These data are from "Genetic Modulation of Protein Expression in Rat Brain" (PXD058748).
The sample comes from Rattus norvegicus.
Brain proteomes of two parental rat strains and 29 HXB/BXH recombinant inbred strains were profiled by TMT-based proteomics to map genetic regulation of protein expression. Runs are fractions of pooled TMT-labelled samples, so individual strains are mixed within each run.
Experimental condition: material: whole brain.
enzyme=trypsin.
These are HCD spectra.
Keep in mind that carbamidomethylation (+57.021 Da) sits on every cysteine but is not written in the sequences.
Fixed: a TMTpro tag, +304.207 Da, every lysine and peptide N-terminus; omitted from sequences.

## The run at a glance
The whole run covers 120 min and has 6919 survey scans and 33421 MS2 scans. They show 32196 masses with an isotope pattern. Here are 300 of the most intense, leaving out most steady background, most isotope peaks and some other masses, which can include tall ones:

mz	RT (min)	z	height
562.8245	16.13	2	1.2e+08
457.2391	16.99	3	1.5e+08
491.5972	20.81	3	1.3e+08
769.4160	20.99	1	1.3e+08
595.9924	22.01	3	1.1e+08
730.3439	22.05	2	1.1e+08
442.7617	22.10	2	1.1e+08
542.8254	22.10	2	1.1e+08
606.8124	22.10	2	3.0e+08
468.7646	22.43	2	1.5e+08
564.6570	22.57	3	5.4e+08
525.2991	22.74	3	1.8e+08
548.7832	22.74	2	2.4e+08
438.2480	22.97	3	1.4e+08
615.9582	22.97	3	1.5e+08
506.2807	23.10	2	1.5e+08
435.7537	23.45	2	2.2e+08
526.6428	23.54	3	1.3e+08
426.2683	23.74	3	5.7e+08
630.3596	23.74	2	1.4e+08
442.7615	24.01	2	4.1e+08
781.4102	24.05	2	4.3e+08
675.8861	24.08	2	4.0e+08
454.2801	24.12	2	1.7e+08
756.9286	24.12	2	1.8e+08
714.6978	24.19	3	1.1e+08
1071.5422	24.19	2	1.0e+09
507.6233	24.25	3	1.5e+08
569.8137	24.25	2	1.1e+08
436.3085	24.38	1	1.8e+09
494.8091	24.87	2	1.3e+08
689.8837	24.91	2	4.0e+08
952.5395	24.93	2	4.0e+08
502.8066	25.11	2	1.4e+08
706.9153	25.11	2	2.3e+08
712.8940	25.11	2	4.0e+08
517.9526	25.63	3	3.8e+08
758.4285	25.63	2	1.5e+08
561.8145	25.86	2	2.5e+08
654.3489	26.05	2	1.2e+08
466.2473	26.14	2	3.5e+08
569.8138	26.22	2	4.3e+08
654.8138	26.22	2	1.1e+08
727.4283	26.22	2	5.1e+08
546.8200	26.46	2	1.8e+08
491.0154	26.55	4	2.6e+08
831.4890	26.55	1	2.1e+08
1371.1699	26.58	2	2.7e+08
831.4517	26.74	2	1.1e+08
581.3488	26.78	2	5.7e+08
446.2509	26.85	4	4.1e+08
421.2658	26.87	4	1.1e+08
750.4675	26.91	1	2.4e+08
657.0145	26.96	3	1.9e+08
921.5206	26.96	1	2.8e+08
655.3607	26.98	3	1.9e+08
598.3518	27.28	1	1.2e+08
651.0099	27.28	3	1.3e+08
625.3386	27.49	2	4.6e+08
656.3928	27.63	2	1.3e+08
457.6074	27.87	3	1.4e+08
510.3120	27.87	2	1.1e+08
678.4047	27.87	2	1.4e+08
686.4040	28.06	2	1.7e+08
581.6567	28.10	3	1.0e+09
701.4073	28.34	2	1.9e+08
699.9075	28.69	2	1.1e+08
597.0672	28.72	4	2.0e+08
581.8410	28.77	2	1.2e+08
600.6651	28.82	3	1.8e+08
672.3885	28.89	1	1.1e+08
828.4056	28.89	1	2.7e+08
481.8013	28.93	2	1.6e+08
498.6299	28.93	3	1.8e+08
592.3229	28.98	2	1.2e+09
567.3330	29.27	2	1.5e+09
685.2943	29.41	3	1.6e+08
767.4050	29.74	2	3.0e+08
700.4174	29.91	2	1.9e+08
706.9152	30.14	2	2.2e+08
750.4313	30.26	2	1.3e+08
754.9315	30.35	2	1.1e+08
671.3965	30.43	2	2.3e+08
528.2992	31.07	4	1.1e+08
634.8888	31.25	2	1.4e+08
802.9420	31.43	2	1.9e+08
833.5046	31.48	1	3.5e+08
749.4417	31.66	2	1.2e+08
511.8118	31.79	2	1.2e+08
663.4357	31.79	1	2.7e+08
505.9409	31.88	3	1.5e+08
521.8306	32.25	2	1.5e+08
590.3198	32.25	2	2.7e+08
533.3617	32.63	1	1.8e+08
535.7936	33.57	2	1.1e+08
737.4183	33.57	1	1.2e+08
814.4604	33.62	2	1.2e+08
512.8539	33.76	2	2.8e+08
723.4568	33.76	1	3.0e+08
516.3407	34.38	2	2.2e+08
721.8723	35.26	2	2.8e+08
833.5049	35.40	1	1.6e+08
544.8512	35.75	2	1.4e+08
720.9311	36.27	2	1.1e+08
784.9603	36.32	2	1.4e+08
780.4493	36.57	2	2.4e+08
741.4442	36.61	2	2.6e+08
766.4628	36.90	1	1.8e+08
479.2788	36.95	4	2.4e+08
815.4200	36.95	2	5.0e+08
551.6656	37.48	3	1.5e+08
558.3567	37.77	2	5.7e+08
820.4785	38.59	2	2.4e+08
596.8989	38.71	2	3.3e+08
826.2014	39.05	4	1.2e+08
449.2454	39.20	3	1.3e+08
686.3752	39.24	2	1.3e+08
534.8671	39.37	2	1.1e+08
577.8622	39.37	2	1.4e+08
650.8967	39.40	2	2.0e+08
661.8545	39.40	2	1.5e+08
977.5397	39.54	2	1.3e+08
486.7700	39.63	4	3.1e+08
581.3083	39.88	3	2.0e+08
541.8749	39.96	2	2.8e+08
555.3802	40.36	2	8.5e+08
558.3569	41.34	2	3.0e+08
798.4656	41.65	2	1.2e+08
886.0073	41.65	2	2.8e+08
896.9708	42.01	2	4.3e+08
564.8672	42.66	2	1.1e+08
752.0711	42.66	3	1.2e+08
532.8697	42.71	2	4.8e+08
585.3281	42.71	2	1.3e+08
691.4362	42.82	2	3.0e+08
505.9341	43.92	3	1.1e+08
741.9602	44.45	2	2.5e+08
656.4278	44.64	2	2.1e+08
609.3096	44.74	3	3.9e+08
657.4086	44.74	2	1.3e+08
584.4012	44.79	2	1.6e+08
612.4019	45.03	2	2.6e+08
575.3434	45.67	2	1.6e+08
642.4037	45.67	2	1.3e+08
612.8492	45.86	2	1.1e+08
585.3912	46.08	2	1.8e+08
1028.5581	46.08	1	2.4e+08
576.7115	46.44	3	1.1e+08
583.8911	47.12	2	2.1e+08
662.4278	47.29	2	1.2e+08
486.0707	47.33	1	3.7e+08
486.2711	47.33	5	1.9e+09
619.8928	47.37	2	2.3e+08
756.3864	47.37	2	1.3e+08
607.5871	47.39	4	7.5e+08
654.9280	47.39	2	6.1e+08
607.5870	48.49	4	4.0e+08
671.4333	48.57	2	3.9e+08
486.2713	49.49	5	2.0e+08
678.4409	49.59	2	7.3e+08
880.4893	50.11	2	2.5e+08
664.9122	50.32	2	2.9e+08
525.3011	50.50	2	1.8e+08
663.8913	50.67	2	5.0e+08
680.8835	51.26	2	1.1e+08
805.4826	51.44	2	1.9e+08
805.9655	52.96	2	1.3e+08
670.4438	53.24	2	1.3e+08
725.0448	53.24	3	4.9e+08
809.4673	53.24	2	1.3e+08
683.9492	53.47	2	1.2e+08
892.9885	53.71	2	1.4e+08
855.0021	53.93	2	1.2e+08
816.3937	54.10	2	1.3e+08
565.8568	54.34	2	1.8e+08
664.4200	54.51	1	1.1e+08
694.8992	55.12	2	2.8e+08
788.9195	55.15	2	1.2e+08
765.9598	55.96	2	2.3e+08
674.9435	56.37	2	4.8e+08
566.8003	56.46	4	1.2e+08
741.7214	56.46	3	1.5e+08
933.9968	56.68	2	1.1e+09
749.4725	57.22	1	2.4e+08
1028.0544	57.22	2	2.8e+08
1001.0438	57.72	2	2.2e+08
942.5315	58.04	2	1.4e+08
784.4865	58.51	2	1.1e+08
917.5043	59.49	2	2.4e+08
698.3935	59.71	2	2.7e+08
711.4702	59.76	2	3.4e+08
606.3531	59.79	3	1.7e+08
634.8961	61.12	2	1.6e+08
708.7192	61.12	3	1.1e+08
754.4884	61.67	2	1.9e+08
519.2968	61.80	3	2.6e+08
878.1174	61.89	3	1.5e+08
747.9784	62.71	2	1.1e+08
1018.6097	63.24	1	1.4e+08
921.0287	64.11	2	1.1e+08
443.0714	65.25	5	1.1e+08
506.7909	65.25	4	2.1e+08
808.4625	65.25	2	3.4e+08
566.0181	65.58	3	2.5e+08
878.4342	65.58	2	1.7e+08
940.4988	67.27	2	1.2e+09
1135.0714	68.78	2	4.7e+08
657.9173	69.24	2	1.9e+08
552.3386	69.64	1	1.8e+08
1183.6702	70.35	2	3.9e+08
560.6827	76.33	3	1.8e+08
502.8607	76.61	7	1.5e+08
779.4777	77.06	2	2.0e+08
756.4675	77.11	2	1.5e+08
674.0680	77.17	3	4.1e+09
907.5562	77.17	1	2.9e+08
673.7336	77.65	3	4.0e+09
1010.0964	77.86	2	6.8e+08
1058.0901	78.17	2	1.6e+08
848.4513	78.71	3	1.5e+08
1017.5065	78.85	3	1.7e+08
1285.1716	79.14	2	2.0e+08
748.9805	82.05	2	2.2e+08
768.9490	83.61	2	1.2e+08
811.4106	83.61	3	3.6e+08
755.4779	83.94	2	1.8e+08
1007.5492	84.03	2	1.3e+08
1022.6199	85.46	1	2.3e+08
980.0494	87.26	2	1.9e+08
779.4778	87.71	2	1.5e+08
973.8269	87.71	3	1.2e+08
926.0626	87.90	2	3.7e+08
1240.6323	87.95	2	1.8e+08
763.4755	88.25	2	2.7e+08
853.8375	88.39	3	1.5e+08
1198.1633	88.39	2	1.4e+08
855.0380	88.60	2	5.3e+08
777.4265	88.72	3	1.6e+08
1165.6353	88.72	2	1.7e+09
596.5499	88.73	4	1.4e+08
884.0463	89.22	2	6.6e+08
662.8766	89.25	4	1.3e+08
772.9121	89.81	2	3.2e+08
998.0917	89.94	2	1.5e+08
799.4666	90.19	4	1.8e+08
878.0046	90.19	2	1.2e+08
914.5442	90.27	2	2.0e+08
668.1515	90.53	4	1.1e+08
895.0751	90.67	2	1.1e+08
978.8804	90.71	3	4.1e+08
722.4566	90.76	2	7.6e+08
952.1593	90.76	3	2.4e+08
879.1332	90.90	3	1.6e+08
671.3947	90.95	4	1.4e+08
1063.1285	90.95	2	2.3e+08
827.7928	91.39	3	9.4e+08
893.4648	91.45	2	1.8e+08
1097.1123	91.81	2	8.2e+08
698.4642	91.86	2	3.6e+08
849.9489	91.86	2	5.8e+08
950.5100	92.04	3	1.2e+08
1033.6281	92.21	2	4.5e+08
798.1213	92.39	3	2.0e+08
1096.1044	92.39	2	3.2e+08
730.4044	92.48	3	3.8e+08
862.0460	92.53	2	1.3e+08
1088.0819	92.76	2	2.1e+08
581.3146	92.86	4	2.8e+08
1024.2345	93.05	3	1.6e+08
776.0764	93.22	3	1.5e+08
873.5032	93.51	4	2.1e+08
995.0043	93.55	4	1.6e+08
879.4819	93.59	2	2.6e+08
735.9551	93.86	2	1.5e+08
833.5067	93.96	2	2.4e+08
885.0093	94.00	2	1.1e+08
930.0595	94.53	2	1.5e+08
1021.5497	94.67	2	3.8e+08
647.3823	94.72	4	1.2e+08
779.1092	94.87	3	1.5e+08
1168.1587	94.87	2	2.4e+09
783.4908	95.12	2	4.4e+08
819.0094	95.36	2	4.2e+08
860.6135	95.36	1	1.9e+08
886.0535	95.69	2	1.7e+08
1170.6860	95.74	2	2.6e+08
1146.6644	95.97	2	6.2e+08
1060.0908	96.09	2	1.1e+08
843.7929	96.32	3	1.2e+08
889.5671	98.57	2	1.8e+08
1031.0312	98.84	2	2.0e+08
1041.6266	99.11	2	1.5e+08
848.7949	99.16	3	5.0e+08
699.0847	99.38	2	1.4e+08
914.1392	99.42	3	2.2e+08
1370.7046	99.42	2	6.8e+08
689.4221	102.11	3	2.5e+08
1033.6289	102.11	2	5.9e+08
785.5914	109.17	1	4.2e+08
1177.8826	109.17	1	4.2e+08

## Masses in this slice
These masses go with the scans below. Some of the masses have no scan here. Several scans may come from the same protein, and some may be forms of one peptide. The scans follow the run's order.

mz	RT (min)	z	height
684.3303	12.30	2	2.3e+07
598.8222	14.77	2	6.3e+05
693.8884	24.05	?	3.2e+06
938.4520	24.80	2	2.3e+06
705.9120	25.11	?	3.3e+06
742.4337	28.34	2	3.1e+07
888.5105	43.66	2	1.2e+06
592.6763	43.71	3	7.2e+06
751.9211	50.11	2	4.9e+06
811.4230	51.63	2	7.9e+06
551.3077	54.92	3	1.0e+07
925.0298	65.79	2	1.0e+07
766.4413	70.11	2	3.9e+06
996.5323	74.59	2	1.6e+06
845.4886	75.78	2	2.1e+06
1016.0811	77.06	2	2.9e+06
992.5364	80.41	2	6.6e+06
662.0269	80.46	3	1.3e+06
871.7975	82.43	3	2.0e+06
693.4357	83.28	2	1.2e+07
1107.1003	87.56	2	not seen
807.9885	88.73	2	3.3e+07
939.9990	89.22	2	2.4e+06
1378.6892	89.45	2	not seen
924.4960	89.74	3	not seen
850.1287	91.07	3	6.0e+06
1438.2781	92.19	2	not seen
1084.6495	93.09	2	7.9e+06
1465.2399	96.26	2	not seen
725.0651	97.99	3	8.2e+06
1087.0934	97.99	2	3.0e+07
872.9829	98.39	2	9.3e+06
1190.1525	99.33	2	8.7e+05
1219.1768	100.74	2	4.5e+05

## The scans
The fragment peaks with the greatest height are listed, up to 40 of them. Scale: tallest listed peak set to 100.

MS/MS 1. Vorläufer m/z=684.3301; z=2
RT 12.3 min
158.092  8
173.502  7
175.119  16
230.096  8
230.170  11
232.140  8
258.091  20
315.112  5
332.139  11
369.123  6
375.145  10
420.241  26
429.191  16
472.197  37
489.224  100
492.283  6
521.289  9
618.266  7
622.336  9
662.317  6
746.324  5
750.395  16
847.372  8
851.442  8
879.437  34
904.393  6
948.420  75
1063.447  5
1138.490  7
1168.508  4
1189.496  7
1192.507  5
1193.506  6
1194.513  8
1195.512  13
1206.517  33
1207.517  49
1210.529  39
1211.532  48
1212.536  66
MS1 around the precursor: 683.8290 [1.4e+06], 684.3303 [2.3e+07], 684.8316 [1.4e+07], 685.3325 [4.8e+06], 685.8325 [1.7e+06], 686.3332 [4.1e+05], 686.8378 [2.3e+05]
First choice: DTTQEPCGR [confident, 99%]
Source protein: Ankyrin 2 (Ank2, A0A0G2KAS9)
Ions assigned: y4+ (489.224); y8+ (948.420); y4-NH3+ (472.197); b5+ (879.437); b1+ (420.241); internal PC (258.091); y1+ (175.119); b4+ (750.395); y3-NH3+ (375.145); b3+ (622.336); b2+ (521.289); y2+ (232.140); y1-NH3+ (158.092); y7+ (847.372); a5+ (851.442); internal PC-CO (230.096); y5+ (618.266); y6+ (746.324); internal PCG (315.112)

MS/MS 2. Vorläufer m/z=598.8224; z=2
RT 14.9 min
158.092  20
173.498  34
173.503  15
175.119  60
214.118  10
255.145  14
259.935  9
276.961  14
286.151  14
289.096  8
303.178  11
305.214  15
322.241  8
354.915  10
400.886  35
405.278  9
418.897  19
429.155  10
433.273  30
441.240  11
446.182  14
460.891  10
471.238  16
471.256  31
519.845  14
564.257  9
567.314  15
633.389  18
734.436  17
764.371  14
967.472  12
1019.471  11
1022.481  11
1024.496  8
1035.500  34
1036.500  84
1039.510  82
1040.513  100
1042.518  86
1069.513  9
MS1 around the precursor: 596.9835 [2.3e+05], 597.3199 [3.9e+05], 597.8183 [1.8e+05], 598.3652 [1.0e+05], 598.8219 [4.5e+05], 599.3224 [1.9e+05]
First choice: QLSTCQR [confident, 99%]
Source protein: TIAM Rac1 associated GEF 1 (Tiam1, A0ABK0LCY7)
Ions assigned: y1+ (175.119); b1+ (433.273); y1-NH3+ (158.092); b3+ (633.389); b4+ (734.436); whole tag (305.214); y2-NH3+ (286.151); y6+ (764.371); y3-NH3+ (446.182); y2+ (303.178); y4+ (564.257); a1+ (405.278)

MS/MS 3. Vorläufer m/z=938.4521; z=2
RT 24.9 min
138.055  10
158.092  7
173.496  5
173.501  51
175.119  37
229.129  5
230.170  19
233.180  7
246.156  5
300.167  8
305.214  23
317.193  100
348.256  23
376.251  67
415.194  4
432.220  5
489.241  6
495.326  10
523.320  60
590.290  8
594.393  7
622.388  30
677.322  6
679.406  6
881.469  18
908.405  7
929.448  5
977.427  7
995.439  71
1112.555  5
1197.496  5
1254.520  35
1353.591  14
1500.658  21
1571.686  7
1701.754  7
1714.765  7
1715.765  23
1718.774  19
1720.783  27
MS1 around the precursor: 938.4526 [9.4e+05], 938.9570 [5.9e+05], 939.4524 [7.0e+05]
First choice: AFVGSDSGSSSTGDAAR [confident, 99%]
Source protein: TIAM Rac1 associated GEF 1 (Tiam1, A0ABK0LCY7)
Ions assigned: y3+ (317.193); y11+ (995.439); b1+ (376.251); b2+ (523.320); y1+ (175.119); y14+ (1254.520); b3+ (622.388); a1+ (348.256); whole tag (305.214); y16+ (1500.658); b6+ (881.469); y15+ (1353.591); a2+ (495.326); y3-NH3+ (300.167); y6+ (590.290); a3+ (594.393); y11-H2O+ (977.427); y1-NH3+ (158.092); y10+ (908.405); y5+ (489.241); y7+ (677.322); b4+ (679.406); y13+ (1197.496); parent-H2O++ (929.448); y2+ (246.156); y4+ (432.220); b9+ (1112.555); y2-NH3+ (229.129); y4-NH3+ (415.194)

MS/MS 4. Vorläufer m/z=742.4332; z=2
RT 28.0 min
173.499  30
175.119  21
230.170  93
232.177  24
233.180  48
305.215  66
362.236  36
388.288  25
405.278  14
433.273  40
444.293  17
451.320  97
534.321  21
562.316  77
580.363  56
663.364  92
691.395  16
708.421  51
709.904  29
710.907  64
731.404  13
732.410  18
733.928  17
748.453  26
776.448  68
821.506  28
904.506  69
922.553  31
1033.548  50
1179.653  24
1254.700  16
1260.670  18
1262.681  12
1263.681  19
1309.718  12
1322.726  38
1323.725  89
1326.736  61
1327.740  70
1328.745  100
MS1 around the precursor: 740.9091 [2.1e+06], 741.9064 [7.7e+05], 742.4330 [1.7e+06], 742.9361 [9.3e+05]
First choice: GAETLQEK [confident, 99%]
Source protein: Ankyrin 2 (Ank2, A0A0G2KAS9)
Ions assigned: y1+ (451.320); b4+ (663.364); b3+ (562.316); b6+ (904.506); b5+ (776.448); whole tag (305.215); y2+ (580.363); y3+ (708.421); b7+ (1033.548); b2+ (433.273); b1+ (362.236); y5+ (922.553); y4+ (821.506); a5+ (748.453); a3+ (534.321); parent-NH3++ (733.928); y3-NH3+ (691.395); a2+ (405.278)

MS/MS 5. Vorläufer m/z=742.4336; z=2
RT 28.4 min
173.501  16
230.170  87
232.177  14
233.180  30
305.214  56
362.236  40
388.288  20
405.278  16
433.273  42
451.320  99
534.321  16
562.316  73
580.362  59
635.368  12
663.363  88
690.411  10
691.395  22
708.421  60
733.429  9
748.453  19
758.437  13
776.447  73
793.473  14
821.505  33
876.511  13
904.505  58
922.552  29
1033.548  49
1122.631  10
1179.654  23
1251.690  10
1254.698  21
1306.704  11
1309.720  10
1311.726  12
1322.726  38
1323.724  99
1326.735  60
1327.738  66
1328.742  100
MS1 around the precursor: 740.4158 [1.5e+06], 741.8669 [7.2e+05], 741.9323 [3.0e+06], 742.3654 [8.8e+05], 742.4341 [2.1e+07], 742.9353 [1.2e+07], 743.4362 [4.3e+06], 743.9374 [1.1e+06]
The same precursor as scan 4 and at about the same time. The peaks in common include that scan's b5+, b6+, b7+, y1+, y2+, y3+, y4+ and y5+.
First choice: GAETLQEK [confident, 99%]
Source protein: Ankyrin 2 (Ank2, A0A0G2KAS9)
Ions assigned: y1+ (451.320); b4+ (663.363); b5+ (776.447); b3+ (562.316); y3+ (708.421); y2+ (580.362); b6+ (904.505); whole tag (305.214); b7+ (1033.548); b2+ (433.273); b1+ (362.236); y4+ (821.505); y5+ (922.552); y3-NH3+ (691.395); a5+ (748.453); a3+ (534.321); a2+ (405.278); b5-H2O+ (758.437); a6+ (876.511); a4+ (635.368); y7+ (1122.631); y3-H2O+ (690.411); parent-H2O++ (733.429)

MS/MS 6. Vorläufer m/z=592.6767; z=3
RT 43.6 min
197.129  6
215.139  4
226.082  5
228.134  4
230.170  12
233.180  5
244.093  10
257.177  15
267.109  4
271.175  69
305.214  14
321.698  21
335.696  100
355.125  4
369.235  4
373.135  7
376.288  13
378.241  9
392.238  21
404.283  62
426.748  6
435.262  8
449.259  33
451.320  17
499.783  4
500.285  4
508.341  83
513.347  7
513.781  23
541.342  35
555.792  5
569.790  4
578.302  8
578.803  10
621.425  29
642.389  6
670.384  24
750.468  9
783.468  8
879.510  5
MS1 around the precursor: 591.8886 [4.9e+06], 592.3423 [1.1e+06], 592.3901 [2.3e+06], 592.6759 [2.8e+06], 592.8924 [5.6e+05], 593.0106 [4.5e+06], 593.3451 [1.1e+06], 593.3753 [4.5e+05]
First choice: VHELNEEIGK [confident, 99%]
Source protein: RNA-binding protein Luc7-like (Luc7l2, B2RYP6)
Ions assigned: b3++ (335.696); y2+ (508.341); b2++ (271.175); b1+ (404.283); b2+ (541.342); b5++ (449.259); y3+ (621.425); b3+ (670.384); b6++ (513.781); b4++ (392.238); y1+ (451.320); whole tag (305.214); a1+ (376.288); internal NE (244.093); b7++ iso1 (578.803); y4+ (750.468); b7++ (578.302); b4+ (783.468); a2+ (513.347); internal NEE (373.135); a3+ (642.389); y5+ (879.510); internal NE-H2O (226.082); internal HE (267.109); b7-NH3++ (569.790); internal LN (228.134); internal NEE-H2O (355.125)

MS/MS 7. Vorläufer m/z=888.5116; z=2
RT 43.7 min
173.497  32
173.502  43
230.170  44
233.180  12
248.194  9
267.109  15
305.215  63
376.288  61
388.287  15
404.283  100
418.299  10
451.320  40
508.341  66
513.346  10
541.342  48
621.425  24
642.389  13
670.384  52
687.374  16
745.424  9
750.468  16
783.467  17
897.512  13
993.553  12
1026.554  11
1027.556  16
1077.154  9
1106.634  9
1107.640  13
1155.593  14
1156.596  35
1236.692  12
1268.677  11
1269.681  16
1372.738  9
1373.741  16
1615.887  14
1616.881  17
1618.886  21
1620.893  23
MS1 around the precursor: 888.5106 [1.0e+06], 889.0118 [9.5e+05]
Same neutral mass as scan 6, at another charge and at about the same time. Shared peaks include scan 6's b1+, b2+, b3+, b4+, y1+, y2+, y3+ and y4+.
First choice: VHELNEEIGK [confident, 99%]
Source protein: RNA-binding protein Luc7-like (Luc7l2, B2RYP6)
Ions assigned: b1+ (404.283); y2+ (508.341); whole tag (305.215); a1+ (376.288); b3+ (670.384); b2+ (541.342); y1+ (451.320); y3+ (621.425); b4+ (783.467); b8+ iso1 (1269.681); y4+ (750.468); internal HE (267.109); b7+ (1155.593); b5+ (897.512); a3+ (642.389); y7+ iso1 (1107.640); y6+ (993.553); b8+ (1268.677); b6+ (1026.554); a2+ (513.346); y7+ (1106.634); y9+ (1372.738)

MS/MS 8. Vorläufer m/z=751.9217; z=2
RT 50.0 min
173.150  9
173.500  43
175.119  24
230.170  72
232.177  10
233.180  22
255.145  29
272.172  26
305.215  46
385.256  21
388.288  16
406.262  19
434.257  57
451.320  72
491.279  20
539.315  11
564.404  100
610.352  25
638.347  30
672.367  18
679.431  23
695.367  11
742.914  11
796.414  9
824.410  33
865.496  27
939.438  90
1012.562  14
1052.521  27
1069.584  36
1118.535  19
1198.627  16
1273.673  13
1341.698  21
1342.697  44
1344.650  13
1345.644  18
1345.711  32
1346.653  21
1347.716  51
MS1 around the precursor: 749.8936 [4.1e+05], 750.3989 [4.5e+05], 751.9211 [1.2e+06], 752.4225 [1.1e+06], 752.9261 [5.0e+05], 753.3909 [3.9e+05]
First choice: EGFGEDLK [confident, 99%]
Source protein: Protein TANC2 (Tanc2, F1LTE0)
Ions assigned: y2+ (564.404); b6+ (939.438); y1+ (451.320); b1+ (434.257); whole tag (305.215); y7+ (1069.584); b5+ (824.410); b3+ (638.347); y5+ (865.496); b7+ (1052.521); a3+ (610.352); y3+ (679.431); b2+ (491.279); a1+ (406.262); y6+ (1012.562); b4+ (695.367); parent-H2O++ (742.914); a5+ (796.414)

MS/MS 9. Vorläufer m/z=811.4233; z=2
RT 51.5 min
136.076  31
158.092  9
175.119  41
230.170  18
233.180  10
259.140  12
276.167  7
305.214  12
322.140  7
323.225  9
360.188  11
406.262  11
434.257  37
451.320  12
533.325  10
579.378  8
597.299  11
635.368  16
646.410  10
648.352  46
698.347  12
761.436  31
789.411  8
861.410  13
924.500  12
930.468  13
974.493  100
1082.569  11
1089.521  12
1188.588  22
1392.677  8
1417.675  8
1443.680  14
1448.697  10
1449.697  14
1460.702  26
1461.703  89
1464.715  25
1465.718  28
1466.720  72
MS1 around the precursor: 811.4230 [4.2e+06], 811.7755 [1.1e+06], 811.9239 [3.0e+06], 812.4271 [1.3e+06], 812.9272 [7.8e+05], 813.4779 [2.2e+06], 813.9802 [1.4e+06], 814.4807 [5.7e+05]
First choice: EVDLYTGYTTR [confident, 99%]
Source protein: cAMP and cAMP-inhibited cGMP 3',5'-cyclic phosphodiesterase 10A (Pde10a, Q9QYJ6)
Ions assigned: y8+ (974.493); b3+ (648.352); y1+ (175.119); b1+ (434.257); b4+ (761.436); imm. Y (136.076); y10+ (1188.588); y7+ (861.410); y9+ (1089.521); b5+ (924.500); y6+ (698.347); y2-NH3+ (259.140); whole tag (305.214); b7+ (1082.569); a1+ (406.262); y3-NH3+ (360.188); y5+ (597.299); b2+ (533.325); y1-NH3+ (158.092); y2+ (276.167); internal YTG (322.140)

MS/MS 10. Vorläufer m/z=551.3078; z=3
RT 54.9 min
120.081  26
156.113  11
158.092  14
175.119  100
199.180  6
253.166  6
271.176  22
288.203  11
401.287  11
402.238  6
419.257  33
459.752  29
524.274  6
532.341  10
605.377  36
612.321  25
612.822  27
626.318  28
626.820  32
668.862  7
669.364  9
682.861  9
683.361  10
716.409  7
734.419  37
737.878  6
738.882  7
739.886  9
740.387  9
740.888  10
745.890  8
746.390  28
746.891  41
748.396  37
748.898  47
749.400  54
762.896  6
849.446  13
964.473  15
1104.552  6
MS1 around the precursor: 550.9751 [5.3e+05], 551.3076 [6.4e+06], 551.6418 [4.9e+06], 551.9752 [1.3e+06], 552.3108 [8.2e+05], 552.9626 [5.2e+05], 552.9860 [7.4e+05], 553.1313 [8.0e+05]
First choice: NLRDDEGFIIR [confident, 99%]
Source protein: Unconventional myosin-VI (Myo6, D4A5I9)
Ions assigned: y1+ (175.119); y6+ (734.419); y5+ (605.377); b1+ (419.257); b8++ iso1 (626.820); b5++ (459.752); b8++ (626.318); imm. F (120.081); y2-NH3+ (271.176); y8+ (964.473); y1-NH3+ (158.092); y7+ (849.446); y3+ (401.287); y2+ (288.203); b9++ iso1 (683.361); b2+ (532.341); b9++ (682.861); y6-H2O+ (716.409); b4++ (402.238); b7+ (1104.552); b6++ (524.274)

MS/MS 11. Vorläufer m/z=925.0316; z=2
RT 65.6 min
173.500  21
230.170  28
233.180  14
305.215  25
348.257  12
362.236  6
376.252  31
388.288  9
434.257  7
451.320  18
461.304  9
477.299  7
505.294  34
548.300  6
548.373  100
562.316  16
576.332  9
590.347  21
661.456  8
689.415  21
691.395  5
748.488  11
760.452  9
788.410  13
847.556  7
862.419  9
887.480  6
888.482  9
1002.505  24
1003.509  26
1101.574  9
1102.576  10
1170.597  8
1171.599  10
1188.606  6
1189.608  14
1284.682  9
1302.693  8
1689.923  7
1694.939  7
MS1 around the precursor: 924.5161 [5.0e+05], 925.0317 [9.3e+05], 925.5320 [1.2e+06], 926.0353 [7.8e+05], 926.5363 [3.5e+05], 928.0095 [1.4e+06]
First choice: AEGPEVDVSLPK [confident, 99%]
Source protein: AHNAK nucleoprotein (Ahnak, A0ABK0LFP9)
Ions assigned: y2+ (548.373); b2+ (505.294); b1+ (376.252); b7+ iso1 (1003.509); whole tag (305.215); b7+ (1002.505); y1+ (451.320); b3+ (562.316); b5+ (788.410); a1+ (348.257); y4+ (748.488); b9-H2O+ iso1 (1171.599); b8+ iso1 (1102.576); b8+ (1101.574); b9-H2O+ (1170.597); y3+ (661.456); a2+ (477.299); y5+ (847.556); b6+ (887.480); b9+ (1188.606)

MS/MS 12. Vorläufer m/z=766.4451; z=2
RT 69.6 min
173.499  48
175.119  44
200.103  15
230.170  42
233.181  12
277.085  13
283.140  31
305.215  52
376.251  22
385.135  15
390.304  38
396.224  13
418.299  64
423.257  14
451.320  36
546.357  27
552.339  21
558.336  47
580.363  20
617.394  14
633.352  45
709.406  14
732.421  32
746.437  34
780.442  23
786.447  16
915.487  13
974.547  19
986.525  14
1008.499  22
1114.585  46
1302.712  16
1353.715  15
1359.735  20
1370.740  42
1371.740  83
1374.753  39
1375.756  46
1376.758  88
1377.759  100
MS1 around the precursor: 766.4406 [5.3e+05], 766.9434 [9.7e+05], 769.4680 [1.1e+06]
First choice: IQAEVEAQLAR [confident, 99%]
Source protein: Unconventional myosin-VI (Myo6, D4A5I9)
Ions assigned: b1+ (418.299); whole tag (305.215); y5+ (558.336); y10+ (1114.585); y1+ (175.119); a1+ (390.304); b4+ (746.437); b2+ (546.357); b6+ (974.547); y7+ (786.447); b3+ (617.394); y9+ (986.525); y8+ (915.487)

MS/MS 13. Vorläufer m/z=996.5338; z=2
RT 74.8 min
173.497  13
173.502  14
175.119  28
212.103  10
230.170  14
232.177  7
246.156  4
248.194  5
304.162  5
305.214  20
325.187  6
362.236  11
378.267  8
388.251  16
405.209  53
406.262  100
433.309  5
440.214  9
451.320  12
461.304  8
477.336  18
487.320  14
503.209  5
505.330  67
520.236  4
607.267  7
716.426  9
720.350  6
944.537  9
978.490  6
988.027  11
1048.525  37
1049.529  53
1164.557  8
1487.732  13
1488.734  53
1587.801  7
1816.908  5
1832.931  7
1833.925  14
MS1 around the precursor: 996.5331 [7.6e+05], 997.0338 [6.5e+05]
First choice: TVPNIDAGSIISDTER [confident, 99%]
Source protein: Neurobeachin (Nbea, A0A8I6AP41)
Ions assigned: b1+ (406.262); b2+ (505.330); y3+ (405.209); y10+ (1048.525); y1+ (175.119); whole tag (305.214); a2+ (477.336); b2-H2O+ (487.320); y14+ (1487.732); parent-NH3++ (988.027); internal PN (212.103); b4+ (716.426); b6+ (944.537); internal PNID (440.214); a1+ (378.267); y5+ (607.267); y6+ (720.350); internal PNI (325.187); y2+ (304.162); y4-NH3+ (503.209); y4+ (520.236)

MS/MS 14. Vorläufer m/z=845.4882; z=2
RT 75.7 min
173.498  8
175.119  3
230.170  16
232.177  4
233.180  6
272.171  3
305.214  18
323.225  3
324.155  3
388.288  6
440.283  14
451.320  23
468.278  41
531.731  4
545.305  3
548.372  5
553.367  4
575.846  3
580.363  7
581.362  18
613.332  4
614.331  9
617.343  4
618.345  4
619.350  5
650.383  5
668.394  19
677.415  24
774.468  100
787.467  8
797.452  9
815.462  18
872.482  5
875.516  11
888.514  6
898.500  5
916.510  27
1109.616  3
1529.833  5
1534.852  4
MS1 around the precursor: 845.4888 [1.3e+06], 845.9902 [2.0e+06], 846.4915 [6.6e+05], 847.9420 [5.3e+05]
First choice: YLSFTPPEK [confident, 99%]
Source protein: Serine/threonine-protein kinase PAK 2 (Pak2, Q64303)
Ions assigned: y4+ (774.468); b1+ (468.278); b5+ (916.510); y3+ (677.415); y1+ (451.320); b3+ (668.394); b2+ (581.362); whole tag (305.214); b4+ (815.462); a1+ (440.283); y5+ (875.516); b4-H2O+ (797.452); a4+ (787.467); y2+ (580.363); a5+ (888.514); b5-H2O+ (898.500); b3-H2O+ (650.383); a2+ (553.367); y7+ (1109.616); internal PPE (324.155)

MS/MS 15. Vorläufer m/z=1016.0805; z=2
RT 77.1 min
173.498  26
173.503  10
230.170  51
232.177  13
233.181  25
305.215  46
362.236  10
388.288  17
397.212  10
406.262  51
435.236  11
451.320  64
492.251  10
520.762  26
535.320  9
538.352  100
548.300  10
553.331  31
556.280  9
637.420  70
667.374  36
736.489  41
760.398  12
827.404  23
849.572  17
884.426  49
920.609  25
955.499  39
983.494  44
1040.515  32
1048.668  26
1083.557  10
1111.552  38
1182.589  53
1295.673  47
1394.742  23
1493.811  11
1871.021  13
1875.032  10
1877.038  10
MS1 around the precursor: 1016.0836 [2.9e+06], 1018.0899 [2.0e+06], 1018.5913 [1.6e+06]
First choice: TFNCGVGAALVVSK [confident, 99%]
Source protein: Trifunctional purine biosynthetic protein adenosine-3 (Gart, A6JLG8)
Ions assigned: y2+ (538.352); y3+ (637.420); y1+ (451.320); b9+ (1182.589); b1+ (406.262); b5+ (884.426); b10+ (1295.673); whole tag (305.215); b6+ (983.494); y4+ (736.489); a6+ (955.499); b8+ (1111.552); b3+ (667.374); b7+ (1040.515); b2+ (553.331); y8+ (1048.668); y6+ (920.609); b4+ (827.404); b11+ (1394.742); y5+ (849.572); b12+ (1493.811); a8+ (1083.557); b2-H2O+ (535.320)

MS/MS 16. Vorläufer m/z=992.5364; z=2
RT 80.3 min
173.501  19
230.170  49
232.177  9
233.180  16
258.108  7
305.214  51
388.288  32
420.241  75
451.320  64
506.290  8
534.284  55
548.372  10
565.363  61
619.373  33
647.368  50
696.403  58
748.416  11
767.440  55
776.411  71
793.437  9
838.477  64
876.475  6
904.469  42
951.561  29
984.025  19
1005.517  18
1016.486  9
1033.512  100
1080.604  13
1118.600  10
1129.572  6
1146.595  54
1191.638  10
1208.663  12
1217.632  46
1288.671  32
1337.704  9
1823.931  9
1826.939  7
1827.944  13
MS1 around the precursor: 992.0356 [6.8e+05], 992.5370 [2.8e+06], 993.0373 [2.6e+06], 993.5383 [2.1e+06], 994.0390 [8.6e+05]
First choice: DNLEQEIAAMNK [confident, 99%]
Source protein: Mitofusin-2 (Mfn2, Q8R500)
Ions assigned: b6+ (1033.512); b1+ (420.241); b4+ (776.411); y1+ (451.320); y5+ (838.477); y2+ (565.363); y3+ (696.403); b2+ (534.284); y4+ (767.440); b7+ (1146.595); whole tag (305.214); b3+ (647.368); b8+ (1217.632); b5+ (904.469); a3+ (619.373); b9+ (1288.671); y6+ (951.561); parent-NH3++ (984.025); a6+ (1005.517); y7+ (1080.604); y8+ (1208.663); a4+ (748.416); a7+ (1118.600); y8-NH3+ (1191.638); y9+ (1337.704); b6-NH3+ (1016.486); a2+ (506.290); internal EQ (258.108); b7-NH3+ (1129.572); a5+ (876.475)

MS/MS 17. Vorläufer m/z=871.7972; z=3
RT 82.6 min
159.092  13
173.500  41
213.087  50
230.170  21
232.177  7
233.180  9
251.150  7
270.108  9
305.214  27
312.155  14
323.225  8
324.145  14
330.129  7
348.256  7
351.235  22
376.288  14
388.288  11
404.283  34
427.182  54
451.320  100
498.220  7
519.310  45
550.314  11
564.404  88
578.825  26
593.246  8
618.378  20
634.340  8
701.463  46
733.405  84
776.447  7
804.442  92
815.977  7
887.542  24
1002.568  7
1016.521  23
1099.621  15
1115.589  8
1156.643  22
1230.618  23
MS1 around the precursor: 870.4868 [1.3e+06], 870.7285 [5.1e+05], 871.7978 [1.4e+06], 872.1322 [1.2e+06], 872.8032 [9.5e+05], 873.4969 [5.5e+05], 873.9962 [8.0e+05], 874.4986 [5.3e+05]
First choice: VDVDAPDVDVQGPDWHLK [confident, 99%]
Source protein: AHNAK nucleoprotein (Ahnak, A0ABK0LFP9)
Ions assigned: y1+ (451.320); b5+ (804.442); y2+ (564.404); b4+ (733.405); internal PDVD (427.182); internal PD (213.087); y3+ (701.463); b2+ (519.310); b1+ (404.283); whole tag (305.214); y7++ (578.825); y4+ (887.542); b7+ (1016.521); b9+ (1230.618); y3++ (351.235); y7+ (1156.643); b3+ (618.378); y6+ (1099.621); internal PDV (312.155); internal WH (324.145); a1+ (376.288); imm. W (159.092); y6++ (550.314); internal GPD (270.108); b8+ (1115.589); y8-NH3++ (634.340); internal HL (251.150); y5+ (1002.568); a5+ (776.447); internal DVD (330.129)

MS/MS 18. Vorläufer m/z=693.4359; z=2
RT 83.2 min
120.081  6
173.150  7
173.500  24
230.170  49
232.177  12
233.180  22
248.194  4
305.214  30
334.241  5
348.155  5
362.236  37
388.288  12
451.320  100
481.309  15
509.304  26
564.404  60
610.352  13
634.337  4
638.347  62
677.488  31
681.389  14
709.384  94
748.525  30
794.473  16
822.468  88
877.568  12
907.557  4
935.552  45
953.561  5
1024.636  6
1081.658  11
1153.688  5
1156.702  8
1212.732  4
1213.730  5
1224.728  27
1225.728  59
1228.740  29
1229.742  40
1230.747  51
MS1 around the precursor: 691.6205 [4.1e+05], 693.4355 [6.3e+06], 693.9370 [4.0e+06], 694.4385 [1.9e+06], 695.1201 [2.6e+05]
First choice: GFEALLK [confident, 99%]
Source protein: Ran GTPase-activating protein 1 (Rangap1, A0A0G2K5R3)
Ions assigned: y1+ (451.320); b4+ (709.384); b5+ (822.468); b3+ (638.347); y2+ (564.404); b6+ (935.552); b1+ (362.236); y3+ (677.488); whole tag (305.214); y4+ (748.525); b2+ (509.304); a5+ (794.473); a2+ (481.309); a4+ (681.389); a3+ (610.352); y5+ (877.568); y6+ (1024.636); imm. F (120.081); internal FEA (348.155); a1+ (334.241); a6+ (907.557)

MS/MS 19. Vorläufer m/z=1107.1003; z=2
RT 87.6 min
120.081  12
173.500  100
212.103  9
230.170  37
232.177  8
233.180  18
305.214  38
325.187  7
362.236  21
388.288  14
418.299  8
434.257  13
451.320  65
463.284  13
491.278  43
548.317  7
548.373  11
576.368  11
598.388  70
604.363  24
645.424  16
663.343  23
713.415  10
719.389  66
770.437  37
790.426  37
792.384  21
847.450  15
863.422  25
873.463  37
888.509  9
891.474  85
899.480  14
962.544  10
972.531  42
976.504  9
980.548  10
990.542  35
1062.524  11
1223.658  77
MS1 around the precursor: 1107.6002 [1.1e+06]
First choice: GELDATVPNLEGDFK [confident, 99%]
Source protein: AHNAK nucleoprotein (Ahnak, A0ABK0LFP9)
Ions assigned: b6+ (891.474); y8+ (1223.658); y2+ (598.388); b4+ (719.389); y1+ (451.320); b2+ (491.278); b7-H2O+ (972.531); whole tag (305.214); b5+ (790.426); b6-H2O+ (873.463); y4+ (770.437); b7+ (990.542); b3+ (604.363); b1+ (362.236); y5+ (899.480); a2+ (463.284); imm. F (120.081); a3+ (576.368); y3+ (713.415); a7+ (962.544); internal PN (212.103); internal PNL (325.187)

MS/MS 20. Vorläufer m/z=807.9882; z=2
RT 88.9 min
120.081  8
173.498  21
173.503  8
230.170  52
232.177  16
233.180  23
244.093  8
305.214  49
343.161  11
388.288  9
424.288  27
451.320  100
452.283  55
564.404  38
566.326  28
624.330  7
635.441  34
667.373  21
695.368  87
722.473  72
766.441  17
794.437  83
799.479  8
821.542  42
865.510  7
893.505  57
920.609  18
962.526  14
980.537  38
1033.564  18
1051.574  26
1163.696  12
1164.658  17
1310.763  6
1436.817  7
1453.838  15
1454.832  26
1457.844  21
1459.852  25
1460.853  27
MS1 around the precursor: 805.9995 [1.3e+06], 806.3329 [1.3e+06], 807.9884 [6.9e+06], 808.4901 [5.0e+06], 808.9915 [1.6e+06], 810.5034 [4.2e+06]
First choice: FNEVVSALK [confident, 99%]
Source protein: Unconventional myosin-VI (Myo6, D4A5I9)
Ions assigned: y1+ (451.320); b3+ (695.368); b4+ (794.437); y4+ (722.473); b5+ (893.505); b1+ (452.283); whole tag (305.214); y5+ (821.542); b6+ (980.537); y2+ (564.404); y3+ (635.441); b2+ (566.326); a1+ (424.288); b7+ (1051.574); a3+ (667.373); y6+ (920.609); b7-H2O+ (1033.564); a4+ (766.441); b8+ (1164.658); b6-H2O+ (962.526); y8+ (1163.696); internal NEV (343.161); imm. F (120.081); internal NE (244.093); parent-NH3++ (799.479); a5+ (865.510)

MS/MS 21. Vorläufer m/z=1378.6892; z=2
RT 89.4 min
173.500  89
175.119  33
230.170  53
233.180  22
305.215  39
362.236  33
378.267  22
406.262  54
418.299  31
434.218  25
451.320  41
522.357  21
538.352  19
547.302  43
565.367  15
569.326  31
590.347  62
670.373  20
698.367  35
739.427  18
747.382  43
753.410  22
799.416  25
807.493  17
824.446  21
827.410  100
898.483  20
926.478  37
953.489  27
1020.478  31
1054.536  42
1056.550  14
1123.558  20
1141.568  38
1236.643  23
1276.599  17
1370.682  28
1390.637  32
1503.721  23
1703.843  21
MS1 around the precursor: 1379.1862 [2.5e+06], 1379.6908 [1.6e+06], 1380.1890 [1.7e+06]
First choice: GLDYAEMTATTLETESSNSK [probable, 90%]
Source protein: Neurobeachin (Nbea, A0A8I6AP41)
Ions assigned: b3+ (590.347); y1+ (451.320); whole tag (305.215); b1+ (362.236); b6+ (953.489); b4+ (753.410); b5+ (824.446); y2+ (538.352); y4+ (739.427); y7+ (1056.550)
Further peaks fit a co-eluting peptide: TYEEVQSIINQQSGEAEICVR, charge 2, m/z 1379.19; its peaks: y1+ (175.119); y3+ (434.218); y4+ (547.302); b2+ (569.326); b3+ (698.367); y6+ (747.382); b4+ (827.410); b5+ (926.478); y9+ (1020.478); b6+ (1054.536); b7+ (1141.568); y11+ (1276.599); y12+ (1390.637); y13+ (1503.721); y15+ (1703.843)

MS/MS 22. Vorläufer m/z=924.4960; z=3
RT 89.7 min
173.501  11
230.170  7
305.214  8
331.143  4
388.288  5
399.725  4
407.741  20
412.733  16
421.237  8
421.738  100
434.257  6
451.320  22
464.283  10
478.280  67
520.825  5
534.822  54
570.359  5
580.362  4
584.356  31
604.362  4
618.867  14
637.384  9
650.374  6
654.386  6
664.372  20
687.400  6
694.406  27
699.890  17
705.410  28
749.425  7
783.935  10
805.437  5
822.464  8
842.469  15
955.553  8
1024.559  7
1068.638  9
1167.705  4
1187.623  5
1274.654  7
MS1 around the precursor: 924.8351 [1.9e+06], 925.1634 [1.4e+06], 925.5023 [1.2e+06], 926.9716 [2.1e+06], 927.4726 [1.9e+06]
First choice: EIGTHILVCAVSYTTQGGEK [probable, 90%]
Source protein: Trafficking protein particle complex subunit 13 (Trappc13, Q5M887)
Ions assigned: b5++ (421.738); b6++ (478.280); b7++ (534.822); b8++ (584.356); b4+ (705.410); y4+ (694.406); y1+ (451.320); b9++ (664.372); b10++ (699.890); b5-H2O++ (412.733); b5+ (842.469); b12-H2O++ (783.935); y3+ (637.384); b7+ (1068.638); whole tag (305.214); b6+ (955.553); y5+ (822.464); y9+ (1274.654); y7+ (1024.559); b11++ (749.425); b1+ (434.257); b4-H2O+ (687.400); y8+ (1187.623); y5-NH3+ (805.437); internal VCA (331.143); b8+ (1167.705); b3+ (604.362); y2+ (580.362)

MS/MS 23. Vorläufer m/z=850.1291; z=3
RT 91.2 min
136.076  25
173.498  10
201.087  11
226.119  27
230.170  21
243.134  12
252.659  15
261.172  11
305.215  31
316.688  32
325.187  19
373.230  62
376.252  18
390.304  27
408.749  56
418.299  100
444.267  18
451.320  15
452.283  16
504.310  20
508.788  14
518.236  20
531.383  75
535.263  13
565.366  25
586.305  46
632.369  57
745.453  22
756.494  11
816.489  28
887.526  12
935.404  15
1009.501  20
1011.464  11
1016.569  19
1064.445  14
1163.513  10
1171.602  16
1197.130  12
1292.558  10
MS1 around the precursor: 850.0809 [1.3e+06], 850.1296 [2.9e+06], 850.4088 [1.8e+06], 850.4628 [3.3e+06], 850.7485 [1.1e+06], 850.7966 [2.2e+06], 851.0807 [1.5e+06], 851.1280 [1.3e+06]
First choice: LLPQVMYLDGYDRDNK [probable, 90%]
Source protein: Acidic leucine-rich nuclear phosphoprotein 32 family member A (Anp32a, P49911)
Ions assigned: b1+ (418.299); b2+ (531.383); y7++ (586.305); whole tag (305.215); a1+ (390.304); imm. Y (136.076); y2+ (565.366); y14++ (1009.501); internal PQV (325.187); y7+ (1171.602); y1+ (451.320); b4+ (756.494)

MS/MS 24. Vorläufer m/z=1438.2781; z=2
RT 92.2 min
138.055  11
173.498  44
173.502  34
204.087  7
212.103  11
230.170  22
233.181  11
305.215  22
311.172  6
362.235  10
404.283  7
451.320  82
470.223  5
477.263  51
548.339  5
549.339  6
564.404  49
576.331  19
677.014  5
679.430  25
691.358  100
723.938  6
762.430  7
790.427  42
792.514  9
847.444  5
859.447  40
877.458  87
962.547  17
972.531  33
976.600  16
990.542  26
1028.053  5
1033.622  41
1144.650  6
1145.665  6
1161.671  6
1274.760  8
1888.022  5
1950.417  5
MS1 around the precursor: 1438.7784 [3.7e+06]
First choice: GDVDVSIPNVEGDLQGPSLDIK [confident, 99%]
Source protein: AHNAK nucleoprotein (Ahnak, A0ABK0LFP9)
Ions assigned: b4+ (691.358); b6+ (877.458); y1+ (451.320); b2+ (477.263); y2+ (564.404); b5+ (790.427); y7+ (1033.622); b6-H2O+ (859.447); b7-H2O+ (972.531); b7+ (990.542); y3+ (679.430); whole tag (305.215); b3+ (576.331); a7+ (962.547); y6+ (976.600); internal PN (212.103); b1+ (362.235); y4+ (792.514); y9+ (1274.760); a5+ (762.430); internal PNV (311.172); y8-NH3+ (1144.650); y8+ (1161.671); a3+ (548.339)

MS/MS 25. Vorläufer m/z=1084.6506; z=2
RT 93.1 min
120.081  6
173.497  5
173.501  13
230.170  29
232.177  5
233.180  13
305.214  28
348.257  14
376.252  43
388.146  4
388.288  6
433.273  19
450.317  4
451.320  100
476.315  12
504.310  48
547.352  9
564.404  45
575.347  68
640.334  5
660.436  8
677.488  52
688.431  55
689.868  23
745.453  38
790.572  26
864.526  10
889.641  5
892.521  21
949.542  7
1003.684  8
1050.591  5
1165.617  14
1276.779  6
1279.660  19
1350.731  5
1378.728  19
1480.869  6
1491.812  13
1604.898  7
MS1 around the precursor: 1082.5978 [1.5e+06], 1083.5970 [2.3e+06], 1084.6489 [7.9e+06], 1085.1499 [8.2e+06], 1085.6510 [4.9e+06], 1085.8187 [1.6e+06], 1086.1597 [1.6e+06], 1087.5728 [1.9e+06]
First choice: AGAALGFGTDNVILIK [confident, 99%]
Source protein: Glutamate decarboxylase 1 (Gad1, P18088)
Ions assigned: y1+ (451.320); b4+ (575.347); b5+ (688.431); y3+ (677.488); b3+ (504.310); y2+ (564.404); b1+ (376.252); b6+ (745.453); whole tag (305.214); y4+ (790.572); b7+ (892.521); b2+ (433.273); b12+ (1378.728); b11+ (1279.660); a1+ (348.257); b10+ (1165.617); b13+ (1491.812); a3+ (476.315); a7+ (864.526); a4+ (547.352); y6+ (1003.684); a5+ (660.436); b8+ (949.542); b14+ (1604.898); y11+ (1480.869); imm. F (120.081); y9+ (1276.779); a12+ (1350.731); y5+ (889.641); b9+ (1050.591); internal GTDN (388.146)

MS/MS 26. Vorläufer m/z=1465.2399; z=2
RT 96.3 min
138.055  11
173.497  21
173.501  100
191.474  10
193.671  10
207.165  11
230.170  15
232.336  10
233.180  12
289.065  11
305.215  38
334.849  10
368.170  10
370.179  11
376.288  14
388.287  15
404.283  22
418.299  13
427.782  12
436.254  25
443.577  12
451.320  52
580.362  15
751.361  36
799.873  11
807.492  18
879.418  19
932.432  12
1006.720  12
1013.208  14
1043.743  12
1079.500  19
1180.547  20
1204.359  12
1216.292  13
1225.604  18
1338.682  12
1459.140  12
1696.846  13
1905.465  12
First choice: MAEDQAETIANLIEECGGLEK [confident, 99%]
Source protein: Karyopherin subunit alpha 4 (Kpna4, F7FQB8)
Ions assigned: y1+ (451.320); whole tag (305.215); b4+ (751.361); b1+ (436.254); b8+ (1180.547); b5+ (879.418); b7+ (1079.500); y5+ (807.492); y8+ (1225.604); y2+ (580.362); y9+ (1338.682)

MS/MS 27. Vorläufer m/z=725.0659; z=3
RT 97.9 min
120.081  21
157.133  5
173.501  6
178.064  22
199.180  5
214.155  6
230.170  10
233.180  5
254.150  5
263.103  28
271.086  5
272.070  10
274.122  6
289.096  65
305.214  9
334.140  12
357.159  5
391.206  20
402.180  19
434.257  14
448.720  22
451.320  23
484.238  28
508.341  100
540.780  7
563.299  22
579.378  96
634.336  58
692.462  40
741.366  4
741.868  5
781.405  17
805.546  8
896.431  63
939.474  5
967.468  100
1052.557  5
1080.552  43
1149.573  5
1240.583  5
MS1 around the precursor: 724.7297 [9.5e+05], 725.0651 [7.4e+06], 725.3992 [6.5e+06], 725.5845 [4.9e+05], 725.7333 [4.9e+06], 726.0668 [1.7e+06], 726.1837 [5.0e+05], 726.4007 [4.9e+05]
First choice: EEAFDAICQLIAGK [confident, 99%]
Source protein: Tubulin polymerization-promoting protein family member 3 (Tppp3, Q5PPN5)
Ions assigned: y2+ (508.341); b6+ (967.468); y3+ (579.378); internal CQ (289.096); b5+ (896.431); b3+ (634.336); b7+ (1080.552); y4+ (692.462); internal FD (263.103); y1+ (451.320); b2+ (563.299); imm. F (120.081); internal ICQ (402.180); b4+ (781.405); b1+ (434.257); internal AFD (334.140); whole tag (305.214); y5+ (805.546); internal IC (274.122); a7+ (1052.557); b8+ (1240.583); a6+ (939.474)

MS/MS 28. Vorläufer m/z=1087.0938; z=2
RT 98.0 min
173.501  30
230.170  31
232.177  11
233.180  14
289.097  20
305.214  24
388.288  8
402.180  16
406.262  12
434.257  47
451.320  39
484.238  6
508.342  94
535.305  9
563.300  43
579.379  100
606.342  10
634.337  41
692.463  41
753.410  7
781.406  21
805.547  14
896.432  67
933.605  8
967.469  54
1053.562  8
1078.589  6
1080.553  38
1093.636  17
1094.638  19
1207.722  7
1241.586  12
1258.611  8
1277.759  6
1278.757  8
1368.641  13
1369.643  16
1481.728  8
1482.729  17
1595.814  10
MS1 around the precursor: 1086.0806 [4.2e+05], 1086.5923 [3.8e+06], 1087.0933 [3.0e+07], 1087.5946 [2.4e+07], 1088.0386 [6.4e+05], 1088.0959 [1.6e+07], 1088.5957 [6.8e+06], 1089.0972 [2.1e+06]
The same neutral mass as scan 27, at another charge and at about the same time. Shared peaks include scan 27's b5+, b6+, b7+, y1+, y2+, y3+, y4+ and y5+.
First choice: EEAFDAICQLIAGK [confident, 99%]
Source protein: Tubulin polymerization-promoting protein family member 3 (Tppp3, Q5PPN5)
Ions assigned: y3+ (579.379); y2+ (508.342); b5+ (896.432); b6+ (967.469); b1+ (434.257); b2+ (563.300); b3+ (634.337); y4+ (692.463); y1+ (451.320); b7+ (1080.553); whole tag (305.214); b4+ (781.406); internal CQ (289.097); y7+ iso1 (1094.638); y7+ (1093.636); b9+ iso1 (1369.643); internal ICQ (402.180); y5+ (805.547); b9+ (1368.641); a1+ (406.262); a3+ (606.342); a2+ (535.305); b10+ (1481.728); y6+ (933.605); y9+ iso1 (1278.757); a4+ (753.410); y9+ (1277.759); parent-NH3++ (1078.589)

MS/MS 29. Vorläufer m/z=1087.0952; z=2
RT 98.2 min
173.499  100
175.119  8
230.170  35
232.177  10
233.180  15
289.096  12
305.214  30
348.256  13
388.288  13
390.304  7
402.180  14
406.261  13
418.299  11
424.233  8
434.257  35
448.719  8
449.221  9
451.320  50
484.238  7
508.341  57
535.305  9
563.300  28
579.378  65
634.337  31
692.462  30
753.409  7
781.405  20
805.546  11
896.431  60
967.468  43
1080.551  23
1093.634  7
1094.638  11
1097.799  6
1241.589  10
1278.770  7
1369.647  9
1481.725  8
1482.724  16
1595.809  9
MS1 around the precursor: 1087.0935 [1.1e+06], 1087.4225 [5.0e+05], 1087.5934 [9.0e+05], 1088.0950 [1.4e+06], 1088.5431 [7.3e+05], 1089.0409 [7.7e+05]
The same neutral mass as scan 27, in a different charge state and at about the same time. Shared peaks include that scan's b5+, b6+, b7+, y1+, y2+, y3+, y4+ and y5+.
First choice: EEAFDAICQLIAGK [confident, 99%]
Source protein: Tubulin polymerization-promoting protein family member 3 (Tppp3, Q5PPN5)
Ions assigned: y3+ (579.378); b5+ (896.431); y2+ (508.341); y1+ (451.320); b6+ (967.468); b1+ (434.257); b3+ (634.337); whole tag (305.214); y4+ (692.462); b2+ (563.300); b7+ (1080.551); b4+ (781.405); internal ICQ (402.180); a1+ (406.261); internal CQ (289.096); y5+ (805.546); a2+ (535.305); b10+ (1481.725); a4+ (753.409); y7+ (1093.634)

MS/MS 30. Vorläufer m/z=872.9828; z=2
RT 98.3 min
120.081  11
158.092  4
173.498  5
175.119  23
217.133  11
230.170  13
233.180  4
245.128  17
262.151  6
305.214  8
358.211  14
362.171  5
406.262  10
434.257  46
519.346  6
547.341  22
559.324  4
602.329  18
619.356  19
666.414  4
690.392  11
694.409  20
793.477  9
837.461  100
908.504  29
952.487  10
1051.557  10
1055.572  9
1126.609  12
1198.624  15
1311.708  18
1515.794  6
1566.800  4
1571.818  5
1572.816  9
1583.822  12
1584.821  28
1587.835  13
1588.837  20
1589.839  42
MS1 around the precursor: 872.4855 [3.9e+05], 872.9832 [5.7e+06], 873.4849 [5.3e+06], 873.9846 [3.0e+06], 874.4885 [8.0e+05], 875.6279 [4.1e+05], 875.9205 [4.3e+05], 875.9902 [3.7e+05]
First choice: EIFVDFAPFLSR [confident, 99%]
Source protein: Neurobeachin (Nbea, A0A8I6AP41)
Ions assigned: y7+ (837.461); b1+ (434.257); b5+ (908.504); y1+ (175.119); b2+ (547.341); b3+ (694.409); y5+ (619.356); y5-NH3+ (602.329); y11+ (1311.708); internal PF (245.128); y10+ (1198.624); y3-NH3+ (358.211); b7+ (1126.609); imm. F (120.081); y6+ (690.392); internal PF-CO (217.133); y8+ (952.487); a1+ (406.262); y9+ (1051.557); b4+ (793.477); b6+ (1055.572); whole tag (305.214); a2+ (519.346); y2+ (262.151); internal FVD (362.171); y1-NH3+ (158.092); a3+ (666.414)

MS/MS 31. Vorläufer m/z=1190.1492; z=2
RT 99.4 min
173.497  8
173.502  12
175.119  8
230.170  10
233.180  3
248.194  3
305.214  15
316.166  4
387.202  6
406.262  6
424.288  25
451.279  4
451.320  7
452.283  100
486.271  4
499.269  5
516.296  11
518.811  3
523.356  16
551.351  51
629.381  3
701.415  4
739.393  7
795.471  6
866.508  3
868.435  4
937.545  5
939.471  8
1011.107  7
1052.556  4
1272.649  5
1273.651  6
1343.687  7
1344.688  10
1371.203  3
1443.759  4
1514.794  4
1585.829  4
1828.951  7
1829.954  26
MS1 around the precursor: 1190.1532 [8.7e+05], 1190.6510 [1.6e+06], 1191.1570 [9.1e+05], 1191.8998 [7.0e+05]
First choice: FVPFAAVAAANCINIPLMR [confident, 99%]
Source protein: Sideroflexin-3 (Sfxn3, Q9JHY2) (or a close relative)
Ions assigned: b1+ (452.283); b2+ (551.351); a1+ (424.288); a2+ (523.356); whole tag (305.214); y4+ (516.296); y12+ iso1 (1344.688); y1+ (175.119); y17+ (1828.951); y12+ (1343.687); b4+ (795.471); y11+ iso1 (1273.651); internal PFAA (387.202); y11+ (1272.649); y4-NH3+ (499.269); b6+ (937.545); internal PFAAV (486.271); internal PFA (316.166); b5+ (866.508); y5+ (629.381)

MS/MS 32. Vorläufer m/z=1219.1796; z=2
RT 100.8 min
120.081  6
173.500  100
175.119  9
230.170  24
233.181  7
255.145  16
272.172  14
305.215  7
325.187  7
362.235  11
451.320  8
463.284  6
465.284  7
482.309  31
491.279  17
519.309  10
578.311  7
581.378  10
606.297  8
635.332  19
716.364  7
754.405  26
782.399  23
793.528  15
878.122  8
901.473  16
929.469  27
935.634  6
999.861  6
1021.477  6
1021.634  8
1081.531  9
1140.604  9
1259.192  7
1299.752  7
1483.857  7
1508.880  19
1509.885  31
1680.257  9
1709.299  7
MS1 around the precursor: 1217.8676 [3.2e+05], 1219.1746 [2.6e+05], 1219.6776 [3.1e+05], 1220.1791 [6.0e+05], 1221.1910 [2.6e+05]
First choice: GESGFFPINYVEVIVPLPR [confident, 99%]
Source protein: Endophilin-A3 (Sh3gl3, O35180)
Ions assigned: y13+ iso1 (1509.885); y4+ (482.309); b6+ (929.469); a5+ (754.405); b5+ (782.399); b4+ (635.332); y13+ (1508.880); b2+ (491.279); a6+ (901.473); y2-NH3+ (255.145); y7+ (793.528); y2+ (272.172); b1+ (362.235); y5+ (581.378); y1+ (175.119); y9+ (1021.634); internal PINYVE (716.364); y4-NH3+ (465.284); internal PIN (325.187); b3+ (578.311); whole tag (305.215); a2+ (463.284); imm. F (120.081)

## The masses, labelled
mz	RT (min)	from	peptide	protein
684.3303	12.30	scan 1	DTTQEPCGR	Ank2
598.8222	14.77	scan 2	QLSTCQR	Tiam1
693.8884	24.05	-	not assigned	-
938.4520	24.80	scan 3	AFVGSDSGSSSTGDAAR	Tiam1
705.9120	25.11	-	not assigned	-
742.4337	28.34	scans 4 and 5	GAETLQEK	Ank2
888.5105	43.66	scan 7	VHELNEEIGK	Luc7l2
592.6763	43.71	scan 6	VHELNEEIGK	Luc7l2
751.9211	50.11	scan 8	EGFGEDLK	Tanc2
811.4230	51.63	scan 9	EVDLYTGYTTR	Pde10a
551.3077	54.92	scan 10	NLRDDEGFIIR	Myo6
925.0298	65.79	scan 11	AEGPEVDVSLPK	Ahnak
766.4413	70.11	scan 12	IQAEVEAQLAR	Myo6
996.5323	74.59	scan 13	TVPNIDAGSIISDTER	Nbea
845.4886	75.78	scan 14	YLSFTPPEK	Pak2
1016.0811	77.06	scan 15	TFNCGVGAALVVSK	Gart
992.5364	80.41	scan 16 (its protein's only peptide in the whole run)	DNLEQEIAAMNK	Mfn2 (rests on one peptide)
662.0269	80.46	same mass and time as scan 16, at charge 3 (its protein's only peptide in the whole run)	DNLEQEIAAMNK	Mfn2 (rests on one peptide)
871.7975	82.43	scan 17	VDVDAPDVDVQGPDWHLK	Ahnak
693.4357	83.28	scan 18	GFEALLK	Rangap1
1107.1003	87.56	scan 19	GELDATVPNLEGDFK	Ahnak
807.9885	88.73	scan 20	FNEVVSALK	Myo6
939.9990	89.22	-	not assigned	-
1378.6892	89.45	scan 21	GLDYAEMTATTLETESSNSK	Nbea
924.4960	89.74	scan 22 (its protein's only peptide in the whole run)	EIGTHILVCAVSYTTQGGEK	Trappc13 (rests on one peptide)
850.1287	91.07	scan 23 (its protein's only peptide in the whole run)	LLPQVMYLDGYDRDNK	Anp32a (rests on one peptide)
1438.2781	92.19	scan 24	GDVDVSIPNVEGDLQGPSLDIK	Ahnak
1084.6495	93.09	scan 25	AGAALGFGTDNVILIK	Gad1
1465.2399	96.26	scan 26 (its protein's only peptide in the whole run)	MAEDQAETIANLIEECGGLEK	Kpna4 (rests on one peptide)
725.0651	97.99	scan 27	EEAFDAICQLIAGK	Tppp3
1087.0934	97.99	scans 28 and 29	EEAFDAICQLIAGK	Tppp3
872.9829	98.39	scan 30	EIFVDFAPFLSR	Nbea
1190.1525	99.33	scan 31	FVPFAAVAAANCINIPLMR	Sfxn3 (or a close relative)
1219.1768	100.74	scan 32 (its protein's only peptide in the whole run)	GESGFFPINYVEVIVPLPR	Sh3gl3 (rests on one peptide)

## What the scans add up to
- Scans 1, 4 and 5: 2 peptides of Ankyrin 2 (Ank2, A0A0G2KAS9). These scans cover residues 1434-1442 and 2124-2131 of its 4013 residues.
- Scans 2 and 3: 2 peptides of TIAM Rac1 associated GEF 1 (Tiam1, A0ABK0LCY7). These scans cover residues 241-247 and 382-398 of its 1609 residues.
- Scans 10, 12 and 20: 3 peptides of Unconventional myosin-VI (Myo6, D4A5I9). These scans cover residues 570-580, 853-861 and 981-991 of its 1285 residues.
- Scans 11, 17, 19 and 24: 4 peptides of AHNAK nucleoprotein (Ahnak, A0ABK0LFP9). These scans cover residues 1259-1276, 1420-1431, 2670-2691 and 2866-2880 of its 5678 residues.
- Scans 13, 21 and 30: 3 peptides of Neurobeachin (Nbea, A0A8I6AP41). These scans cover residues 1223-1258 and 1890-1901 of its 2956 residues.